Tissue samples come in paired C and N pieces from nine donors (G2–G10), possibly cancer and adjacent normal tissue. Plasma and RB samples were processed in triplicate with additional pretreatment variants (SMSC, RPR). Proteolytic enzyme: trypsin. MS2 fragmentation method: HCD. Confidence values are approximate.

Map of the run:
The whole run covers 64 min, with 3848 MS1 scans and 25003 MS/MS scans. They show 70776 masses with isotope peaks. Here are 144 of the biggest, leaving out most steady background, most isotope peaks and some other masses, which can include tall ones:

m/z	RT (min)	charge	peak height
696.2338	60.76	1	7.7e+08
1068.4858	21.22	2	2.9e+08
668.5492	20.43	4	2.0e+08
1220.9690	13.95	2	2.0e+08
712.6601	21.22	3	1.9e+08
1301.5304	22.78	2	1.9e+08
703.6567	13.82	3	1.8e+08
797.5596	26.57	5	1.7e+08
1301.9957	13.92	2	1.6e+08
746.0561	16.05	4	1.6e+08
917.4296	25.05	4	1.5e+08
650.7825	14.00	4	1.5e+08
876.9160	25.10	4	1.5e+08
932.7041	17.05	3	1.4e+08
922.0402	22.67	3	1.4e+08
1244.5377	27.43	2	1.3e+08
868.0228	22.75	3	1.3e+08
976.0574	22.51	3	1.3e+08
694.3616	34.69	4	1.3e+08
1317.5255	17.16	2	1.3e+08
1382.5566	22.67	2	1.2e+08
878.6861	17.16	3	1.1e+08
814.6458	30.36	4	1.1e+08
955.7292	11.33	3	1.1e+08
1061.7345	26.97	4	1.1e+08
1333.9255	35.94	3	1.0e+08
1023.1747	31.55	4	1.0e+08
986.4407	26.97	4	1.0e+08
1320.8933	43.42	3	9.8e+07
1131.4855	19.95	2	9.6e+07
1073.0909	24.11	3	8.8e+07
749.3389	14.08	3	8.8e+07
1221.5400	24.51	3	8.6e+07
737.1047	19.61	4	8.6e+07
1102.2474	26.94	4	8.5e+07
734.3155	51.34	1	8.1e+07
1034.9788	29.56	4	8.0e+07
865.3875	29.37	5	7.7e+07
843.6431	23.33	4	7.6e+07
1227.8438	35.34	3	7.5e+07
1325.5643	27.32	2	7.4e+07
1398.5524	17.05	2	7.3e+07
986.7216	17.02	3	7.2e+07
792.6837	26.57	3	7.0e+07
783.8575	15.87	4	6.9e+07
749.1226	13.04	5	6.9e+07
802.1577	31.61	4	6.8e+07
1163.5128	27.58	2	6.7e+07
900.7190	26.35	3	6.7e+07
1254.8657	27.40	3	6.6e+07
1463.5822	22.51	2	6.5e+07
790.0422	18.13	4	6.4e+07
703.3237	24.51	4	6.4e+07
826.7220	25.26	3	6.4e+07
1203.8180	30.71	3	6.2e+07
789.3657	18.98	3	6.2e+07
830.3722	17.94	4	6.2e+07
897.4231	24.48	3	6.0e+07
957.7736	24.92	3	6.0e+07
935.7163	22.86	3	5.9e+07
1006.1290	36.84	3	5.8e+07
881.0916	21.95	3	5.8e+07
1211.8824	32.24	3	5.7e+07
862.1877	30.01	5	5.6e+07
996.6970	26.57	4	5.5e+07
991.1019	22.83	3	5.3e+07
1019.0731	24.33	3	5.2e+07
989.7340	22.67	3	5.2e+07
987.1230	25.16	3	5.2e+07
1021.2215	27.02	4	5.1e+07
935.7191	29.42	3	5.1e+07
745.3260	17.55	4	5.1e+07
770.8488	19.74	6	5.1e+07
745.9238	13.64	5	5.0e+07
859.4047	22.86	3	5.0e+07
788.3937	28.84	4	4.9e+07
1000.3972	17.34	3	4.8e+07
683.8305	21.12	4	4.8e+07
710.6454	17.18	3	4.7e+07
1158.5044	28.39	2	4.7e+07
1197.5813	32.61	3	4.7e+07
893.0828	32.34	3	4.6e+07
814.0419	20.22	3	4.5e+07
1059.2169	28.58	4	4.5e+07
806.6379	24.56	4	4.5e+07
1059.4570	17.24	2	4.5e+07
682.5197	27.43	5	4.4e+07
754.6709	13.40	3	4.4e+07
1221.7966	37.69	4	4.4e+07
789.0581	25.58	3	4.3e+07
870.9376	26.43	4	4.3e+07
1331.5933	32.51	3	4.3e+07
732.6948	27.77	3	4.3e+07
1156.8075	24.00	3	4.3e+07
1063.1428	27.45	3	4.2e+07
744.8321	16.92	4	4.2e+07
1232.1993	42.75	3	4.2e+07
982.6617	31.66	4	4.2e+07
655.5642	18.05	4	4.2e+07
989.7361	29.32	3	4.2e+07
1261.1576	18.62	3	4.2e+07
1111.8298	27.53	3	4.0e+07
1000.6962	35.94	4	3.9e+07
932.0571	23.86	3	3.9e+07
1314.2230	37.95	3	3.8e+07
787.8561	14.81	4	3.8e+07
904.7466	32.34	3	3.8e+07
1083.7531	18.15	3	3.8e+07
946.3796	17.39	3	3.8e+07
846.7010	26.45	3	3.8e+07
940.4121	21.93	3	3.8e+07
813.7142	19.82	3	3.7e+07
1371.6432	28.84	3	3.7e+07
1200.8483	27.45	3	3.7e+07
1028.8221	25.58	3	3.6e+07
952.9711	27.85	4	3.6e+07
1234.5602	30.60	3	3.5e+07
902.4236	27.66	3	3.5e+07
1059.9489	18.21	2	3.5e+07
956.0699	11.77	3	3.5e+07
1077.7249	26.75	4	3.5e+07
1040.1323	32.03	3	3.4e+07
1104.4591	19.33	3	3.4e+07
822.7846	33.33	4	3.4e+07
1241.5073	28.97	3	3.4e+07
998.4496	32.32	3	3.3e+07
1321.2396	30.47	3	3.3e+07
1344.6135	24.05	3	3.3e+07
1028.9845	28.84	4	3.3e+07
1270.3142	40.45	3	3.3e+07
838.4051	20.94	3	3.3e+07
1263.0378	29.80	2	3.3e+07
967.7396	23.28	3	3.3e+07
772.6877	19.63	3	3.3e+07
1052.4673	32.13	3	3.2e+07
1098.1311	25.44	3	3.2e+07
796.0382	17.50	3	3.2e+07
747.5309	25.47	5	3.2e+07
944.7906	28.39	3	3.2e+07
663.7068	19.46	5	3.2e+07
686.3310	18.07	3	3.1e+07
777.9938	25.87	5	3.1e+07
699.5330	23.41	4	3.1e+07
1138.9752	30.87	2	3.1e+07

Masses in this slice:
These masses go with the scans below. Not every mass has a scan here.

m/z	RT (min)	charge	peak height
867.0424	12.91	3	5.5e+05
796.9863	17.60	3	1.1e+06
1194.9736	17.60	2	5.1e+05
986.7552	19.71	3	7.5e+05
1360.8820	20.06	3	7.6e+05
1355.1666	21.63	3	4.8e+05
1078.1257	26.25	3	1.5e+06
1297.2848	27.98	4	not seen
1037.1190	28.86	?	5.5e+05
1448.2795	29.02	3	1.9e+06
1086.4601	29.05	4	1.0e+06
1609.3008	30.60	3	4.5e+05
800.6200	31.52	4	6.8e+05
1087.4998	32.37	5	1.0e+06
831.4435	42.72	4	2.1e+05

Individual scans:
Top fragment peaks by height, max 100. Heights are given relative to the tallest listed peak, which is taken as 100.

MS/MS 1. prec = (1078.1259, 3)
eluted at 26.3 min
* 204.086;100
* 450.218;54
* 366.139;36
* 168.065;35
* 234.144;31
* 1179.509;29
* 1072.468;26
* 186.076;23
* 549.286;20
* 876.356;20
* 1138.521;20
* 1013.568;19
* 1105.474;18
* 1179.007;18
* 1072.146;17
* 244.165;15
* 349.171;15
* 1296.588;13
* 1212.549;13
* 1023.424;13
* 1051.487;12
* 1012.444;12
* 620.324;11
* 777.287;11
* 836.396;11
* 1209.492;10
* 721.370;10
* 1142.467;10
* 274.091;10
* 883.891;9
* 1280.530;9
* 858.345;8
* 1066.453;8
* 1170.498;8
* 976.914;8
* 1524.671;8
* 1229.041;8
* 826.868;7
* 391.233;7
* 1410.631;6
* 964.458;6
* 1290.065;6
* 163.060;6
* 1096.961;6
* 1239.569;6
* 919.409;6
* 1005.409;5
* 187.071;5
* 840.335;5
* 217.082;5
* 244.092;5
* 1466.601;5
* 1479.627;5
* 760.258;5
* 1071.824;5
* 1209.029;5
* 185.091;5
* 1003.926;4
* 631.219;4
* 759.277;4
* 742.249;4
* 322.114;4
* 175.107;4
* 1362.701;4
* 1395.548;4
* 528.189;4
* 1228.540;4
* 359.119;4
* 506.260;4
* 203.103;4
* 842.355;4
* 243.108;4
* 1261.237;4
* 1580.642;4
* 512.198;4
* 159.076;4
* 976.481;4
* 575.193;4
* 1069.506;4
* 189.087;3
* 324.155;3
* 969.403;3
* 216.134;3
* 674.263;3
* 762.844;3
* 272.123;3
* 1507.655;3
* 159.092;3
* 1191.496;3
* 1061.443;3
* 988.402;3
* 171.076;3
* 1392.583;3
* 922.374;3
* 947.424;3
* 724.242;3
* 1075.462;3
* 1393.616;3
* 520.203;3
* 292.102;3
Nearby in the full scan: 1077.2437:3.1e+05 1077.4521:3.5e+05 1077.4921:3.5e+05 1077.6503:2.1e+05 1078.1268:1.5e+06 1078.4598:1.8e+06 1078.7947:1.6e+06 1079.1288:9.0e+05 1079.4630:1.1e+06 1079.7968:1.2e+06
Matches: {"TTSEDNEVFGEADANQNNGTSSQDTAVTDSK": "99%"}
Matched peaks: 234.14 y2 +SK, 349.17 y3 +D, 450.22 y4 +T, 549.29 y5 +V, 620.32 y6 +A, 721.37 y7 +T, 836.40 y8 +D, 964.46 y9 +Q, 1051.49 y10 +S, 1138.52 y11 +S, 1239.57 y12 +T, 1296.59 y13 +G, 1410.63 y14 +N, 1524.67 y15 +N, 762.84 y15 2+, 826.87 y16 2+ +Q, 883.89 y17 2+ +N, 919.41 y18 2+ +A, 976.91 y19 2+ +D, 1012.44 y20 2+ +A, 1105.47 y22 2+ +GE, 1179.01 y23 2+ +F, 1228.54 y24 2+ +V, 203.10 b2 +TT, 777.29 b7, 876.36 b8 +V, 1023.42 b9 +F, 1209.49 b11 +GE, 1280.53 b12 +A, 1395.55 b13 +D, 1466.60 b14 +A, 1580.64 b15 +N, 216.13 y2-H2O, 947.42 y9-NH3, 1393.62 y14-NH3, 1507.66 y15-NH3, 1003.93 y20-NH3 2+, 1096.96 y22-NH3 2+, 1170.50 y23-NH3 2+, 185.09 b2-H2O, 272.12 b3-H2O, 631.22 b6-NH3, 759.28 b7-H2O, 760.26 b7-NH3, 858.35 b8-H2O, 1005.41 b9-H2O, 175.11 a2, 159.08 GT internal, 171.08 TS-H2O internal, 187.07 GE internal, 189.09 TS internal, 217.08 SE internal, 243.11 NQ internal, 244.09 NE internal, 359.12 EDN internal, 1179.51 y23 2+ iso1, 1229.04 y24 2+ iso1

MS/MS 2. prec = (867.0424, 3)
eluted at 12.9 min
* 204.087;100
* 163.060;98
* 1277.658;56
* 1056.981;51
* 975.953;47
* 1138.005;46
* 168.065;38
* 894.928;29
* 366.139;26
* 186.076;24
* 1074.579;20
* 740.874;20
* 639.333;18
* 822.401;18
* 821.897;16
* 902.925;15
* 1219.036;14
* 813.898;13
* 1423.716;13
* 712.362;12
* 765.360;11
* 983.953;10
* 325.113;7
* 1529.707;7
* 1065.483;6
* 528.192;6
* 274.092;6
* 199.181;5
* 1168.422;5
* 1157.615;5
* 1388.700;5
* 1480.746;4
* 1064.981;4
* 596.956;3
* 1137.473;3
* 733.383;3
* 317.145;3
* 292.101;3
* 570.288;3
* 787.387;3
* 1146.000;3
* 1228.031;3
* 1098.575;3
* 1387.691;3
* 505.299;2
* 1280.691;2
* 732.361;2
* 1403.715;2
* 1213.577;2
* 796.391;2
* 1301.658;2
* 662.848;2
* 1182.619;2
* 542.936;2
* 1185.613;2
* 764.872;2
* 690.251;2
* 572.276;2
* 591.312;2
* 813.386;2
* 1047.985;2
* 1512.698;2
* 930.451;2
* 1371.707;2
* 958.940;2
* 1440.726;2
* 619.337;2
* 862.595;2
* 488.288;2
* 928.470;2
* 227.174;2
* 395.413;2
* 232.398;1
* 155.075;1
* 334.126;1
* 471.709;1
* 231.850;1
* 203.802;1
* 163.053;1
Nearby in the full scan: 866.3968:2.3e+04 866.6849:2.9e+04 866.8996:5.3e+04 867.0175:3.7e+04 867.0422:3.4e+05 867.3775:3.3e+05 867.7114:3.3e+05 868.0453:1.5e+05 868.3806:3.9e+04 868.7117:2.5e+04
Matches: {"LIDNNKTEK with an N-glycan of about 1525 Da, composition not settled": "90%"}
Matched peaks: 505.30 y4, 619.34 y5 +N, 733.38 y6 +N, 227.17 b2 +LI, 570.29 b5 +DNN, 928.47 b8 +KTE, 199.18 a2, 168.07 oxonium HexNAc-2H2O, 186.08 oxonium HexNAc-H2O, 204.09 oxonium HexNAc, 366.14 oxonium HexHexNAc, 528.19 oxonium Hex2HexNAc, 542.94 Y2+Fuc 3+, 639.33 Y1 2+, 712.36 Y1+Fuc 2+, 740.87 Y2 2+, 813.90 Y2+Fuc 2+, 821.90 Y3 2+, 902.93 Y4 2+, 983.95 Y5 2+, 1074.58 Y0, 1277.66 Y1, 1423.72 Y1+Fuc, 1480.75 Y2, 822.40 Y3 2+ iso1

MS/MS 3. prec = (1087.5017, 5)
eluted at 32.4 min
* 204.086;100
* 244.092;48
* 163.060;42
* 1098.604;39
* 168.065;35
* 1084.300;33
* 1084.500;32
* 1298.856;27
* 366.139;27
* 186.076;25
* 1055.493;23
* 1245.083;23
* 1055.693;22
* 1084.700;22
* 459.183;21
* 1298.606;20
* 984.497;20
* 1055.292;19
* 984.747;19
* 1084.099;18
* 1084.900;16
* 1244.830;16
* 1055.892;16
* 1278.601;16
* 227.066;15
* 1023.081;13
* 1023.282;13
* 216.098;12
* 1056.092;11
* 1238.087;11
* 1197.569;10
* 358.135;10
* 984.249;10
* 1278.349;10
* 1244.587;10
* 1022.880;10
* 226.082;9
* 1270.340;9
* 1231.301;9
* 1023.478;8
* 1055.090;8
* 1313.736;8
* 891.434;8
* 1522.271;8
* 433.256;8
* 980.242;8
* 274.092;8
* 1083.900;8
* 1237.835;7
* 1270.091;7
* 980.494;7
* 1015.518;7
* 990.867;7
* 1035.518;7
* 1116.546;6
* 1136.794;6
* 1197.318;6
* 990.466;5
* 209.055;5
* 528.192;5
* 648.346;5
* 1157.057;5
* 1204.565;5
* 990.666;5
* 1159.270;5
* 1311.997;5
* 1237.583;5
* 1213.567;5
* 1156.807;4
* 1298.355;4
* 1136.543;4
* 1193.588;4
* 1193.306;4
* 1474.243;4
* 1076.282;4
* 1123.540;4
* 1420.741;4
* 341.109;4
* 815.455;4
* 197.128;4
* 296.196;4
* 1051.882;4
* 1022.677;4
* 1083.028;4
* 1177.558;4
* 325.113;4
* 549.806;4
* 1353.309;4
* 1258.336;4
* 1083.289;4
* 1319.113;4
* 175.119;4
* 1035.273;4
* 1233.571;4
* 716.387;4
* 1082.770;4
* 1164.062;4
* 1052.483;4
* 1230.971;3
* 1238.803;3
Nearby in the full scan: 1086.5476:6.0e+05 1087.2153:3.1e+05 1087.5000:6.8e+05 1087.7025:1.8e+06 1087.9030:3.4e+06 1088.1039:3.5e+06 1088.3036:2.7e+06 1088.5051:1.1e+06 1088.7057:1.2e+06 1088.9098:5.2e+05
Matches: no peptide assigned

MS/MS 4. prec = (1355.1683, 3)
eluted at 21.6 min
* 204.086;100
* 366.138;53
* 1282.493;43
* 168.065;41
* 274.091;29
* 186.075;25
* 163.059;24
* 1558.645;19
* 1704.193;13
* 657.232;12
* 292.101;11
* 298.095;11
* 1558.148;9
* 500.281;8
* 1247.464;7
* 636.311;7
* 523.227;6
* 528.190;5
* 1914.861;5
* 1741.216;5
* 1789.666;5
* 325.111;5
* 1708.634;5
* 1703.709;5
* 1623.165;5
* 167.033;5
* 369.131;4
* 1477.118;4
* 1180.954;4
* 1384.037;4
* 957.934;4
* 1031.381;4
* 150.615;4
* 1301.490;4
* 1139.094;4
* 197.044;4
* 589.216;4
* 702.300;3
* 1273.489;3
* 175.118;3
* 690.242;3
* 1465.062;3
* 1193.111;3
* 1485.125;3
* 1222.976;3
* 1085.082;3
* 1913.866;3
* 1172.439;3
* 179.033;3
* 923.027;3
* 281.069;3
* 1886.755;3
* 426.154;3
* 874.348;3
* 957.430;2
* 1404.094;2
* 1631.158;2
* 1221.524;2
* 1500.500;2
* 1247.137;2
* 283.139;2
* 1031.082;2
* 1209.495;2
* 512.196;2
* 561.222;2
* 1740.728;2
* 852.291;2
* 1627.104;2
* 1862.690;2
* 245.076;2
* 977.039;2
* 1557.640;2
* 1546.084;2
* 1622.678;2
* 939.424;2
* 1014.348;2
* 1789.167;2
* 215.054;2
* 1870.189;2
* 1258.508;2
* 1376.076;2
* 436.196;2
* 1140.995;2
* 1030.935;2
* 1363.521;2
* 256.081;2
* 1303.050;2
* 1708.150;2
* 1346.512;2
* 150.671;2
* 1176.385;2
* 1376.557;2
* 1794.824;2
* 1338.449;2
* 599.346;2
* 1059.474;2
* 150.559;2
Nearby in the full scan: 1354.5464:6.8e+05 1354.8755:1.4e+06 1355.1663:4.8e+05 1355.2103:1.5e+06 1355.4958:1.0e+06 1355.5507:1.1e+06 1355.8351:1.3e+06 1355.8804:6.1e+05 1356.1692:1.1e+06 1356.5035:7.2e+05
Matches: {"C[Carbamidomethyl]HAGYIGDNC[Carbamidomethyl]NC[Carbamidomethyl]STDISTC[Carbamidomethyl]R carrying about 1703 Da of N-glycan of unsettled composition": "90%"}
Matched peaks: 175.12 y1 +R, 436.20 y3 +TC[Carbamidomethyl], 523.23 y4 +S, 636.31 y5 +I, 939.42 y8 +STD, 298.10 b2 +C[Carbamidomethyl]H, 369.13 b3 +A, 426.15 b4 +G, 589.22 b5 +Y, 702.30 b6 +I, 874.35 b8 +GD, 561.22 a5, 168.07 oxonium HexNAc-2H2O, 186.08 oxonium HexNAc-H2O, 204.09 oxonium HexNAc, 366.14 oxonium HexHexNAc, 528.19 oxonium Hex2HexNAc, 923.03 Y2 3+, 977.04 Y3 3+, 1085.08 Y5 3+, 1180.95 Y0 2+, 1282.49 Y1 2+, 1384.04 Y2 2+, 1465.06 Y3 2+, 1546.08 Y4 2+, 1627.10 Y5 2+

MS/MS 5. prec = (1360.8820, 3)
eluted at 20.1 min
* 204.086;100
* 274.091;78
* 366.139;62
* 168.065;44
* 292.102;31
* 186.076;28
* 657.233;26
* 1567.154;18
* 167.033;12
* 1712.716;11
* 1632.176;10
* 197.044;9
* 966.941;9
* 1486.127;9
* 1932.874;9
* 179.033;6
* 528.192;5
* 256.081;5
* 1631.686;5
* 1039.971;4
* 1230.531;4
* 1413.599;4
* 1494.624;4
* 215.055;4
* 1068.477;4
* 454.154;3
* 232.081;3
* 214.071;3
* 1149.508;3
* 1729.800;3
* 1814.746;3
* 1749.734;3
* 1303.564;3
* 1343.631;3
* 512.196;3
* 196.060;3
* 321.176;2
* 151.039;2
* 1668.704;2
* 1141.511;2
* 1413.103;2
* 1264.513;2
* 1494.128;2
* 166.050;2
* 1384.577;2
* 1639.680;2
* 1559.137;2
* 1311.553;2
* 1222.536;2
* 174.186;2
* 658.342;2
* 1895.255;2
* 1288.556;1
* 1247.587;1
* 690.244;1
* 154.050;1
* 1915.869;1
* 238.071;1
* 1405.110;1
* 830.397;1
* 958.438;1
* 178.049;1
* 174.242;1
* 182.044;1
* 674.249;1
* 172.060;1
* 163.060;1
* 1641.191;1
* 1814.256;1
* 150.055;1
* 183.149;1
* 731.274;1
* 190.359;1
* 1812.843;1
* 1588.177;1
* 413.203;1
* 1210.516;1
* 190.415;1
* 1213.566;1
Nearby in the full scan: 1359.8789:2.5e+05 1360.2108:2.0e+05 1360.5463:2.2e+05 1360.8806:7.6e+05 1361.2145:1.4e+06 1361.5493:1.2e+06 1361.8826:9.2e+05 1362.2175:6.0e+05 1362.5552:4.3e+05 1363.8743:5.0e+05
Matches: no confident match

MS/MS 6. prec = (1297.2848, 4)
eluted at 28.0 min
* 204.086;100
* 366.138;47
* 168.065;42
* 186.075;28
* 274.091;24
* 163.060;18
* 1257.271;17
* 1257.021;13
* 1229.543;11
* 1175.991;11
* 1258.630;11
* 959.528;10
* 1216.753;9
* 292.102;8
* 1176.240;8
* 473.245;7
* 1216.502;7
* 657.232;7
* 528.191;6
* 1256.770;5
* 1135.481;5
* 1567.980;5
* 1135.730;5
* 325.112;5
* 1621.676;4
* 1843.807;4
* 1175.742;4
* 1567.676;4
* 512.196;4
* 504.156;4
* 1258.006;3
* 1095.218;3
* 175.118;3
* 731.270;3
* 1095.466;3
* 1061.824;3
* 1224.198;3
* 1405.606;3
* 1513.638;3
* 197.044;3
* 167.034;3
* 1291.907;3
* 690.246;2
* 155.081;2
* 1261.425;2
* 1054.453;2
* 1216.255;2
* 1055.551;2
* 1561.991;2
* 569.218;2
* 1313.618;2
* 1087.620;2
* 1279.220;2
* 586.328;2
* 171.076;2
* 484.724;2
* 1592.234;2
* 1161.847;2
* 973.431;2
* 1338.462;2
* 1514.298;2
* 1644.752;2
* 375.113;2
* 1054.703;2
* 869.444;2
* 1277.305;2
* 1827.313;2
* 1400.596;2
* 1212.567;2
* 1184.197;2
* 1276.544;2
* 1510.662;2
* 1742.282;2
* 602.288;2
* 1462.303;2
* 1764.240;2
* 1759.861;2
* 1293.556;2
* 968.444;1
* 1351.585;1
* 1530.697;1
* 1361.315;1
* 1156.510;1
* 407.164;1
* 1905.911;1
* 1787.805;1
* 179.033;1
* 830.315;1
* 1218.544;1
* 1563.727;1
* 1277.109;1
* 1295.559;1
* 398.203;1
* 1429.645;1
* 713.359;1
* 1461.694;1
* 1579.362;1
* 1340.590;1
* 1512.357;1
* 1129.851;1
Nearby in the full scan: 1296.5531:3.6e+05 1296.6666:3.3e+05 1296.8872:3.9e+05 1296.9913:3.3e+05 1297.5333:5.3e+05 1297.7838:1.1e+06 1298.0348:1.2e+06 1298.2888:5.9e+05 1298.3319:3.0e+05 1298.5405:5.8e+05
Matches: {"DGSDEPGTAAC[Carbamidomethyl]PNGSFHC[Carbamidomethyl]TNTGYKPLYIPSNR with an N-glycan of about 1703 Da, composition not settled": "90%"}
Matched peaks: 175.12 y1 +R, 473.25 y4 +PSN, 586.33 y5 +I, 959.53 y8 +PLY, 1087.62 y9 +K, 375.11 b4, 504.16 b5 +E, 830.32 b9, 168.07 oxonium HexNAc-2H2O, 186.08 oxonium HexNAc-H2O, 204.09 oxonium HexNAc, 366.14 oxonium HexHexNAc, 528.19 oxonium Hex2HexNAc, 1161.85 Y0 3+, 1229.54 Y1 3+, 1843.81 Y1 2+, 155.08 PG internal, 398.20 PGTAA internal

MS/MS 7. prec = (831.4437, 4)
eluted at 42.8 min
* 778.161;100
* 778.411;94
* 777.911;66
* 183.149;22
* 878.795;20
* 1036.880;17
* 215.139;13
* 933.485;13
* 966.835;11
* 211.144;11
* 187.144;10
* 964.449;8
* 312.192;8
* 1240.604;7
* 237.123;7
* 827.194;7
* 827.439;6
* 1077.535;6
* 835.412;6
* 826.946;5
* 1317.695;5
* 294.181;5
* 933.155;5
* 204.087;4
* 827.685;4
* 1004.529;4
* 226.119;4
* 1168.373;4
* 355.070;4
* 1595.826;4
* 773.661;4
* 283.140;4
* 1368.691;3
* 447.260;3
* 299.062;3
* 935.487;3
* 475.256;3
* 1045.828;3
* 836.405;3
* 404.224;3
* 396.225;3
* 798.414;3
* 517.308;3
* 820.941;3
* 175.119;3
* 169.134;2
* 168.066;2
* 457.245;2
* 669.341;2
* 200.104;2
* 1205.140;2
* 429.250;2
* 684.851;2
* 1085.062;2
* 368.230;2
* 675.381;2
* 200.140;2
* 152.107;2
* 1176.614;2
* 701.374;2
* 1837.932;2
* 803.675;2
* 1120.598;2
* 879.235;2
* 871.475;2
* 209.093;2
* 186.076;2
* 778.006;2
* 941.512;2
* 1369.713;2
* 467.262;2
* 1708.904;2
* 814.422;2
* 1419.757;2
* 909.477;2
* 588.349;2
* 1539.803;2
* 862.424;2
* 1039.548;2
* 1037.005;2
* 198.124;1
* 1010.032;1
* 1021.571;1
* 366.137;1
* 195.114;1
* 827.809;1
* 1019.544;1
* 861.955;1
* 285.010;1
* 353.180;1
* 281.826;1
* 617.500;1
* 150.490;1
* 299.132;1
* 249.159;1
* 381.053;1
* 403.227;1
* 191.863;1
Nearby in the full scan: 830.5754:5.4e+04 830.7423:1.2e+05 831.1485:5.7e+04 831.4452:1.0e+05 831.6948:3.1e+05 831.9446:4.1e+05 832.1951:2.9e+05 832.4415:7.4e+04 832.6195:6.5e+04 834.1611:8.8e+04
Matches: {"LTPITYPQGLAMAKEIGAVKYLEC[Carbamidomethyl]SALTQR": "99%"}
Matched peaks: 175.12 y1 +R, 404.22 y3 +TQ, 517.31 y4 +L, 588.35 y5 +A, 675.38 y6 +S, 835.41 y7 +C[Carbamidomethyl], 964.45 y8 +E, 1077.54 y9 +L, 1240.60 y10 +Y, 1368.69 y11 +K, 684.85 y11 2+, 1595.83 y14 +GAV, 798.41 y14 2+, 1708.90 y15 +I, 1837.93 y16 +E, 1176.61 y21 2+, 1205.14 y22 2+ +G, 1317.70 y24 2+ +PQ, 878.80 y24 3+, 933.16 y25 3+ +Y, 966.84 y26 3+ +T, 1004.53 y27 3+ +I, 1036.88 y28 3+ +P, 777.91 y28 4+, 215.14 b2 +LT, 312.19 b3 +P, 1010.03 y18-H2O 2+, 294.18 b3-H2O, 187.14 a2, 826.95 parent-H2O 4+, 827.19 parent-NH3 4+, 283.14 PQG internal, 396.23 PQGL internal, 467.26 PQGLA internal, 475.26 PITY internal, 778.16 y28 4+ iso1, 778.41 y28 4+ iso2, 827.44 parent-NH3 4+ iso1, 827.69 parent-NH3 4+ iso2, 933.49 y25 3+ iso1

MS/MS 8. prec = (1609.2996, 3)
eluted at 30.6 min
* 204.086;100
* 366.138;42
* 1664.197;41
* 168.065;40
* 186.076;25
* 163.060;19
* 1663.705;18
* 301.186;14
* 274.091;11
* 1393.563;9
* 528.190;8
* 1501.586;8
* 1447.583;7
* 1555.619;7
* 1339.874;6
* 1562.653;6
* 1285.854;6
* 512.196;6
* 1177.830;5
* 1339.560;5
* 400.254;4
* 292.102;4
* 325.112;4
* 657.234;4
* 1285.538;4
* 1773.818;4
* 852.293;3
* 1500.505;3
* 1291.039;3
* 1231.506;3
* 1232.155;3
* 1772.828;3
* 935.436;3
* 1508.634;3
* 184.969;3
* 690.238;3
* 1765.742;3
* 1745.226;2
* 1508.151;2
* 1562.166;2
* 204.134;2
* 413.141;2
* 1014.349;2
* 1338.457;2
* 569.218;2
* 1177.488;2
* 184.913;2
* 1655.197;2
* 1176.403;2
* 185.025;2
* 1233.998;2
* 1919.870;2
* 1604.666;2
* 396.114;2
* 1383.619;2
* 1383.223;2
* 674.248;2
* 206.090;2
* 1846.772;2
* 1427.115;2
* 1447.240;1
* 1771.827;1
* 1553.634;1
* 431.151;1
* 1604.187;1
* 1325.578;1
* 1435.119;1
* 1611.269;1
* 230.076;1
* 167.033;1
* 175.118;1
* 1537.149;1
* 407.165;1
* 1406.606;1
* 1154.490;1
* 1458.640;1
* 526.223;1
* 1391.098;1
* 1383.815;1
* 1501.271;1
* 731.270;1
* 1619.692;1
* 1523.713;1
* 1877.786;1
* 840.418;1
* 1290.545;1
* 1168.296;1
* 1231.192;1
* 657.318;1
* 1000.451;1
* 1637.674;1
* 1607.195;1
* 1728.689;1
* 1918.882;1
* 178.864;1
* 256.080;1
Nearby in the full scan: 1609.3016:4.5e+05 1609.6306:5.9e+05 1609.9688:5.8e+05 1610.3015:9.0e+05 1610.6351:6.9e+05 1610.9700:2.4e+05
Matches: {"DNNSIIC[Carbamidomethyl]SGLGDC[Carbamidomethyl]VC[Carbamidomethyl]GQC[Carbamidomethyl]LC[Carbamidomethyl]HTSDVPGK carrying about 1703 Da of N-glycan of unsettled composition": "90%"}
Matched peaks: 204.13 y2 +GK, 301.19 y3 +P, 400.25 y4 +V, 840.42 y8, 1000.45 y9 +C[Carbamidomethyl], 1458.64 y13, 1877.79 y16 +C[Carbamidomethyl]VC[Carbamidomethyl], 1234.00 y22 2+, 1290.55 y23 2+ +I, 230.08 b2 +DN, 431.15 b4 +NS, 657.32 b6 +II, 1383.62 y12-H2O, 413.14 b4-H2O, 526.22 b5-H2O, 168.07 oxonium HexNAc-2H2O, 186.08 oxonium HexNAc-H2O, 204.09 oxonium HexNAc, 366.14 oxonium HexHexNAc, 528.19 oxonium Hex2HexNAc, 1562.17 Y0 2+, 1663.71 Y1 2+, 1291.04 y23 2+ iso1, 1664.20 Y1 2+ iso1

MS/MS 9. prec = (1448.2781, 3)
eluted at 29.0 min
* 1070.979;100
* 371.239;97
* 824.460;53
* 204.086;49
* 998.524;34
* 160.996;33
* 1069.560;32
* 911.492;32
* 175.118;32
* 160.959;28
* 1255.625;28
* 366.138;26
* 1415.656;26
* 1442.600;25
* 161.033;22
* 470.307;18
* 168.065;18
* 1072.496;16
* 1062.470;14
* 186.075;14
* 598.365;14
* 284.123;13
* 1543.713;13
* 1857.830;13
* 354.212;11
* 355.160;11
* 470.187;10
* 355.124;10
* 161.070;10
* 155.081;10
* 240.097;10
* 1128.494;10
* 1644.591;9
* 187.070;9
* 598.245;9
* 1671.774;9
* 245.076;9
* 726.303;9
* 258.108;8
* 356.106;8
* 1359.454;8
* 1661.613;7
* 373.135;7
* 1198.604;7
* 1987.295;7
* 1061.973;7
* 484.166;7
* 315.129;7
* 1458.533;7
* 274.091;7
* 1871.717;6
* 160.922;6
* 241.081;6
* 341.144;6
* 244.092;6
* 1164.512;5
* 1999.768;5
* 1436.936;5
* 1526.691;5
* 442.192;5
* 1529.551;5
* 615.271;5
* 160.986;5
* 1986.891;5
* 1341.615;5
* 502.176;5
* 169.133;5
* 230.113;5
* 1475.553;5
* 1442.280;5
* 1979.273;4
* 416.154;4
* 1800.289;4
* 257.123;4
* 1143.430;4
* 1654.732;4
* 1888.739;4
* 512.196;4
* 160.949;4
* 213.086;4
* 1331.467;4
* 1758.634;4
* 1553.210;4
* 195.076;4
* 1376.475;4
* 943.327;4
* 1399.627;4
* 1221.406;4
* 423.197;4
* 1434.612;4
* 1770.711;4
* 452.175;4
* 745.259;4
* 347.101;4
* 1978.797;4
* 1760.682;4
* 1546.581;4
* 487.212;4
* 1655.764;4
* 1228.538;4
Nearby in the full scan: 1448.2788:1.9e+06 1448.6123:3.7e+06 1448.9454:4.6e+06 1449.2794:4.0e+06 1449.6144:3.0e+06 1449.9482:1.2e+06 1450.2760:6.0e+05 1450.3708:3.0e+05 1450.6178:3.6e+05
Matches: {"QEDEQDTDYDHVADGGLQADPGEGEQQC[Carbamidomethyl]GEASSPEQVPVR": "99%"}
Matched peaks: 175.12 y1 +R, 371.24 y3 +PV, 470.31 y4 +V, 598.37 y5 +Q, 824.46 y7 +PE, 911.49 y8 +S, 998.52 y9 +S, 1069.56 y10 +A, 1198.60 y11 +E, 1255.63 y12 +G, 1415.66 y13 +C[Carbamidomethyl], 1543.71 y14 +Q, 1671.77 y15 +Q, 1857.83 y17 +GE, 1986.89 y18 +E, 1070.98 y20 2+ +PG, 1128.49 y21 2+ +D, 258.11 b2 +QE, 373.14 b3 +D, 502.18 b4 +E, 745.26 b6 +QD, 1376.48 b11, 1475.55 b12 +V, 1546.58 b13 +A, 1661.61 b14 +D, 1888.74 b17 +GGL, 354.21 y3-NH3, 1526.69 y14-NH3, 1654.73 y15-NH3, 1061.97 y20-H2O 2+, 1062.47 y20-NH3 2+, 240.10 b2-H2O, 241.08 b2-NH3, 355.12 b3-H2O, 356.11 b3-NH3, 484.17 b4-H2O, 943.33 b8-H2O, 1221.41 b10-H2O, 1359.45 b11-NH3, 1458.53 b12-NH3, 1529.55 b13-NH3, 1644.59 b14-NH3, 1758.63 b16-NH3, 1871.72 b17-NH3, 1999.77 b18-NH3, 230.11 a2, 1442.28 parent-H2O 3+, 1442.60 parent-NH3 3+, 155.08 PG internal, 187.07 AD internal, 213.09 DP internal, 244.09 QD internal, 245.08 ED internal, 257.12 QQ internal, 284.12 ADP internal, 315.13 QAD internal, 341.14 ADPG internal, 347.10 C[Carbamidomethyl]GE internal, 355.16 PEQ internal, 416.15 YDH internal, 423.20 DHVA internal, 442.19 SPEQ internal, 470.19 PGEGE internal, 598.25 PGEGEQ internal

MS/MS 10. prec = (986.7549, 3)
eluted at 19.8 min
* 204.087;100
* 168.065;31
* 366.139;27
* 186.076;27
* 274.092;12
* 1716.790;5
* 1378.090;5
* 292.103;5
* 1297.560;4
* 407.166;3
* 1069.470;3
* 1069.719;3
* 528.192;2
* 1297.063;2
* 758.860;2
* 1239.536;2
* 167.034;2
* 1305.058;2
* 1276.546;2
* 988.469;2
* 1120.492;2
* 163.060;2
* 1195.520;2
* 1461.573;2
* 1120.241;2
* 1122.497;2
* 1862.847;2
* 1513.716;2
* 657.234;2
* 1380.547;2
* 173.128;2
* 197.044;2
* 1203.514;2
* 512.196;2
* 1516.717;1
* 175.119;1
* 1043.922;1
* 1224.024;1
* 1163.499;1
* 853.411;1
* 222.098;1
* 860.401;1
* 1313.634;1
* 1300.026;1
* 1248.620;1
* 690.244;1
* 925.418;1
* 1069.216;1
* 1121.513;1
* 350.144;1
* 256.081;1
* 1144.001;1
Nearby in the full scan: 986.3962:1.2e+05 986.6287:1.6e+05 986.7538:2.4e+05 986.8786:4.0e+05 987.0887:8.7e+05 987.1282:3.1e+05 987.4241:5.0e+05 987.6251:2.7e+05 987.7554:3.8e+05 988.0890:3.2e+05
Matches: unassigned

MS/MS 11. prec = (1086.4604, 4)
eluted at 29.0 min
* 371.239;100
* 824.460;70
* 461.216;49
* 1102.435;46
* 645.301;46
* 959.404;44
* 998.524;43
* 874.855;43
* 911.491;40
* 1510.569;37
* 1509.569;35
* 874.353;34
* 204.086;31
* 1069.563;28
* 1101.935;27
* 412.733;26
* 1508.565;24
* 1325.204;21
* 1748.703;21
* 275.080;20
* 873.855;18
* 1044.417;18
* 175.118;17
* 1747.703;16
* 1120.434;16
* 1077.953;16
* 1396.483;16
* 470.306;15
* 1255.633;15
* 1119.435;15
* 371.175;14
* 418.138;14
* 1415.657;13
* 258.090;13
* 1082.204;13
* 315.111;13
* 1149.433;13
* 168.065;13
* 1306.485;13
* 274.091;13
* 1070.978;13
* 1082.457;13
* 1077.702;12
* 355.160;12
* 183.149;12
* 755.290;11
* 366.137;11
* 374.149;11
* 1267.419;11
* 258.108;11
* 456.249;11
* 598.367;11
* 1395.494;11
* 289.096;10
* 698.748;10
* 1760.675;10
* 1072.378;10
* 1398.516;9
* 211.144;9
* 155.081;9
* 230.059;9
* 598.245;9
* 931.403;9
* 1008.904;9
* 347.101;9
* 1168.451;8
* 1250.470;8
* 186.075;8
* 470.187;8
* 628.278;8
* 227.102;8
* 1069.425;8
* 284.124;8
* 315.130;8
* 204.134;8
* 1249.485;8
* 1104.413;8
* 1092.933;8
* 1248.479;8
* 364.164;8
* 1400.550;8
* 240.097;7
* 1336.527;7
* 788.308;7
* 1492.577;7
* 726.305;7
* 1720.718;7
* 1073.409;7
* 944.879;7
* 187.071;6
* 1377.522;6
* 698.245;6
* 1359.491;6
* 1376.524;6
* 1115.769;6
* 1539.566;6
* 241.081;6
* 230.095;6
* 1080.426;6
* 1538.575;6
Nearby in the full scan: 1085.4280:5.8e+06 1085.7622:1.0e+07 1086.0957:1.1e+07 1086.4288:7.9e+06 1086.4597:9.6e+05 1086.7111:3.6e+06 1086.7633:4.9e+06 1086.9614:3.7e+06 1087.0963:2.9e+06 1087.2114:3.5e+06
Same neutral mass as scan 9, at another charge and at about the same time. Shared peaks include that scan's y5, y7, y8, y9, y10, y12, y13 and y20 2+.
Matches: {"QEDEQDTDYDHVADGGLQADPGEGEQQC[Carbamidomethyl]GEASSPEQVPVR": "90%"}
Matched peaks: 175.12 y1 +R, 371.24 y3 +PV, 470.31 y4 +V, 598.37 y5 +Q, 824.46 y7 +PE, 412.73 y7 2+, 911.49 y8 +S, 456.25 y8 2+, 998.52 y9 +S, 1069.56 y10 +A, 1255.63 y12 +GE, 1415.66 y13 +C[Carbamidomethyl], 1070.98 y20 2+, 258.11 b2 +QE, 944.88 b17 2+, 1008.90 b18 2+ +Q, 1044.42 b19 2+ +A, 1101.94 b20 2+ +D, 1336.53 b25 2+, 1400.55 b26 2+ +Q, 240.10 b2-H2O, 241.08 b2-NH3, 1092.93 b20-H2O 2+, 1082.20 parent-NH3 4+, 284.12 ADP internal, 315.13 QAD internal, 347.10 C[Carbamidomethyl]GE internal, 355.16 PEQ internal, 418.14 C[Carbamidomethyl]GEA internal, 470.19 PGEGE internal, 598.25 PGEGEQ internal, 1082.46 parent-NH3 4+ iso1, 1102.44 b20 2+ iso1
Apparently also in the isolation window: C[Carbamidomethyl]NVC[Carbamidomethyl]EC[Carbamidomethyl]HSGYQLPLC[Carbamidomethyl]QEC[Carbamidomethyl]PGC[Carbamidomethyl]PSPC[Carbamidomethyl]GK [z=3] - 204.13 y2, 275.08 b2, 364.16 y3, 374.15 b3, 461.22 y4, 645.30 y6, 959.40 y9, 1119.44 y10, 1248.48 y11, 1267.42 b10, 1508.57 b12

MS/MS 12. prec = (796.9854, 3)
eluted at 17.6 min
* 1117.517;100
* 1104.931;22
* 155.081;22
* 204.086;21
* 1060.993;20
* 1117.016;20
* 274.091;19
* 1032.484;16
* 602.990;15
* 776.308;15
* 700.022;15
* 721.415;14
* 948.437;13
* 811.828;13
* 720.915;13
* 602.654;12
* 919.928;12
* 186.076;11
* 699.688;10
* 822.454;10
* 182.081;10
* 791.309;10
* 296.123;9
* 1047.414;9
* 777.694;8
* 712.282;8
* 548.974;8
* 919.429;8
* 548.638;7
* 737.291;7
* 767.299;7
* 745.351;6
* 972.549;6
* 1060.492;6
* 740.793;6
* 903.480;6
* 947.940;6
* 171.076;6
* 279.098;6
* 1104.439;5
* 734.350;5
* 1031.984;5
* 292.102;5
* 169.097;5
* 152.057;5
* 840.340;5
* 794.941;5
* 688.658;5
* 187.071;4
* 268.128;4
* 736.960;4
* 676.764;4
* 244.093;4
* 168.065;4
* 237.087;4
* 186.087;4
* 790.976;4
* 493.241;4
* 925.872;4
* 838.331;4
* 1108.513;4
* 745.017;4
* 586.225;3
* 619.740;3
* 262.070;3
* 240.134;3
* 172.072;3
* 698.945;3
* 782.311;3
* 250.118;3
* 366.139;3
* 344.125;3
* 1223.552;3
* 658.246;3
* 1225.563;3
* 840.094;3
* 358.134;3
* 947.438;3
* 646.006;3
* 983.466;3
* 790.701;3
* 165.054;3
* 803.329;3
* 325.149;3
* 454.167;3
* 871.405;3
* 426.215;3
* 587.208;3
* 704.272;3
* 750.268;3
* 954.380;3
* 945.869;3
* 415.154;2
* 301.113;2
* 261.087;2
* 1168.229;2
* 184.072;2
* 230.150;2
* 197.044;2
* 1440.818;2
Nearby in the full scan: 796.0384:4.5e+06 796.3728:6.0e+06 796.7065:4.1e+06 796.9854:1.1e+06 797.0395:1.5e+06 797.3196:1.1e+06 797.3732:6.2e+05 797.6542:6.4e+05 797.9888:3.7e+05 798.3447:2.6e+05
Matches: {"TDNAGDQHGGGGGGGGGAGAAGGGGGGENY": "90%"}
Matched peaks: 182.08 y1 +Y, 296.12 y2 +N, 767.30 y9, 838.33 y10 +A, 619.74 b15 2+, 676.76 b17 2+ +GG, 712.28 b18 2+ +A, 740.79 b19 2+ +G, 776.31 b20 2+ +A, 811.83 b21 2+ +A, 840.34 b22 2+ +G, 925.87 b25 2+ +GGG, 954.38 b26 2+ +G, 1047.41 b28 2+ +GE, 1104.44 b29 2+ +N, 279.10 y2-NH3, 750.27 y9-NH3, 945.87 b26-NH3 2+, 790.98 parent-H2O 3+, 791.31 parent-NH3 3+

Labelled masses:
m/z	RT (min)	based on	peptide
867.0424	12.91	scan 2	LIDNNKTEK, glycosylated (about 1525 Da of glycan, composition uncertain)
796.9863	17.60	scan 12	TDNAGDQHGGGGGGGGGAGAAGGGGGGENY
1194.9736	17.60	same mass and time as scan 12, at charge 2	TDNAGDQHGGGGGGGGGAGAAGGGGGGENY
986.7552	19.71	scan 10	no label
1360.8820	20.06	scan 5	no label
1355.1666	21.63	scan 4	C[Carbamidomethyl]HAGYIGDNC[Carbamidomethyl]NC[Carbamidomethyl]STDISTC[Carbamidomethyl]R carrying about 1703 Da of N-glycan of unsettled composition
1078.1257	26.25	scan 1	TTSEDNEVFGEADANQNNGTSSQDTAVTDSK
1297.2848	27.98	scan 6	DGSDEPGTAAC[Carbamidomethyl]PNGSFHC[Carbamidomethyl]TNTGYKPLYIPSNR, glycosylated (about 1703 Da of glycan, composition uncertain)
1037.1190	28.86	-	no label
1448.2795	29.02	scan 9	QEDEQDTDYDHVADGGLQADPGEGEQQC[Carbamidomethyl]GEASSPEQVPVR
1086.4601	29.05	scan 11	QEDEQDTDYDHVADGGLQADPGEGEQQC[Carbamidomethyl]GEASSPEQVPVR
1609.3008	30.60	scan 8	DNNSIIC[Carbamidomethyl]SGLGDC[Carbamidomethyl]VC[Carbamidomethyl]GQC[Carbamidomethyl]LC[Carbamidomethyl]HTSDVPGK with an N-glycan of about 1703 Da, composition not settled
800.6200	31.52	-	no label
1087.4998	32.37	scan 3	no label
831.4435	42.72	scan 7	LTPITYPQGLAMAKEIGAVKYLEC[Carbamidomethyl]SALTQR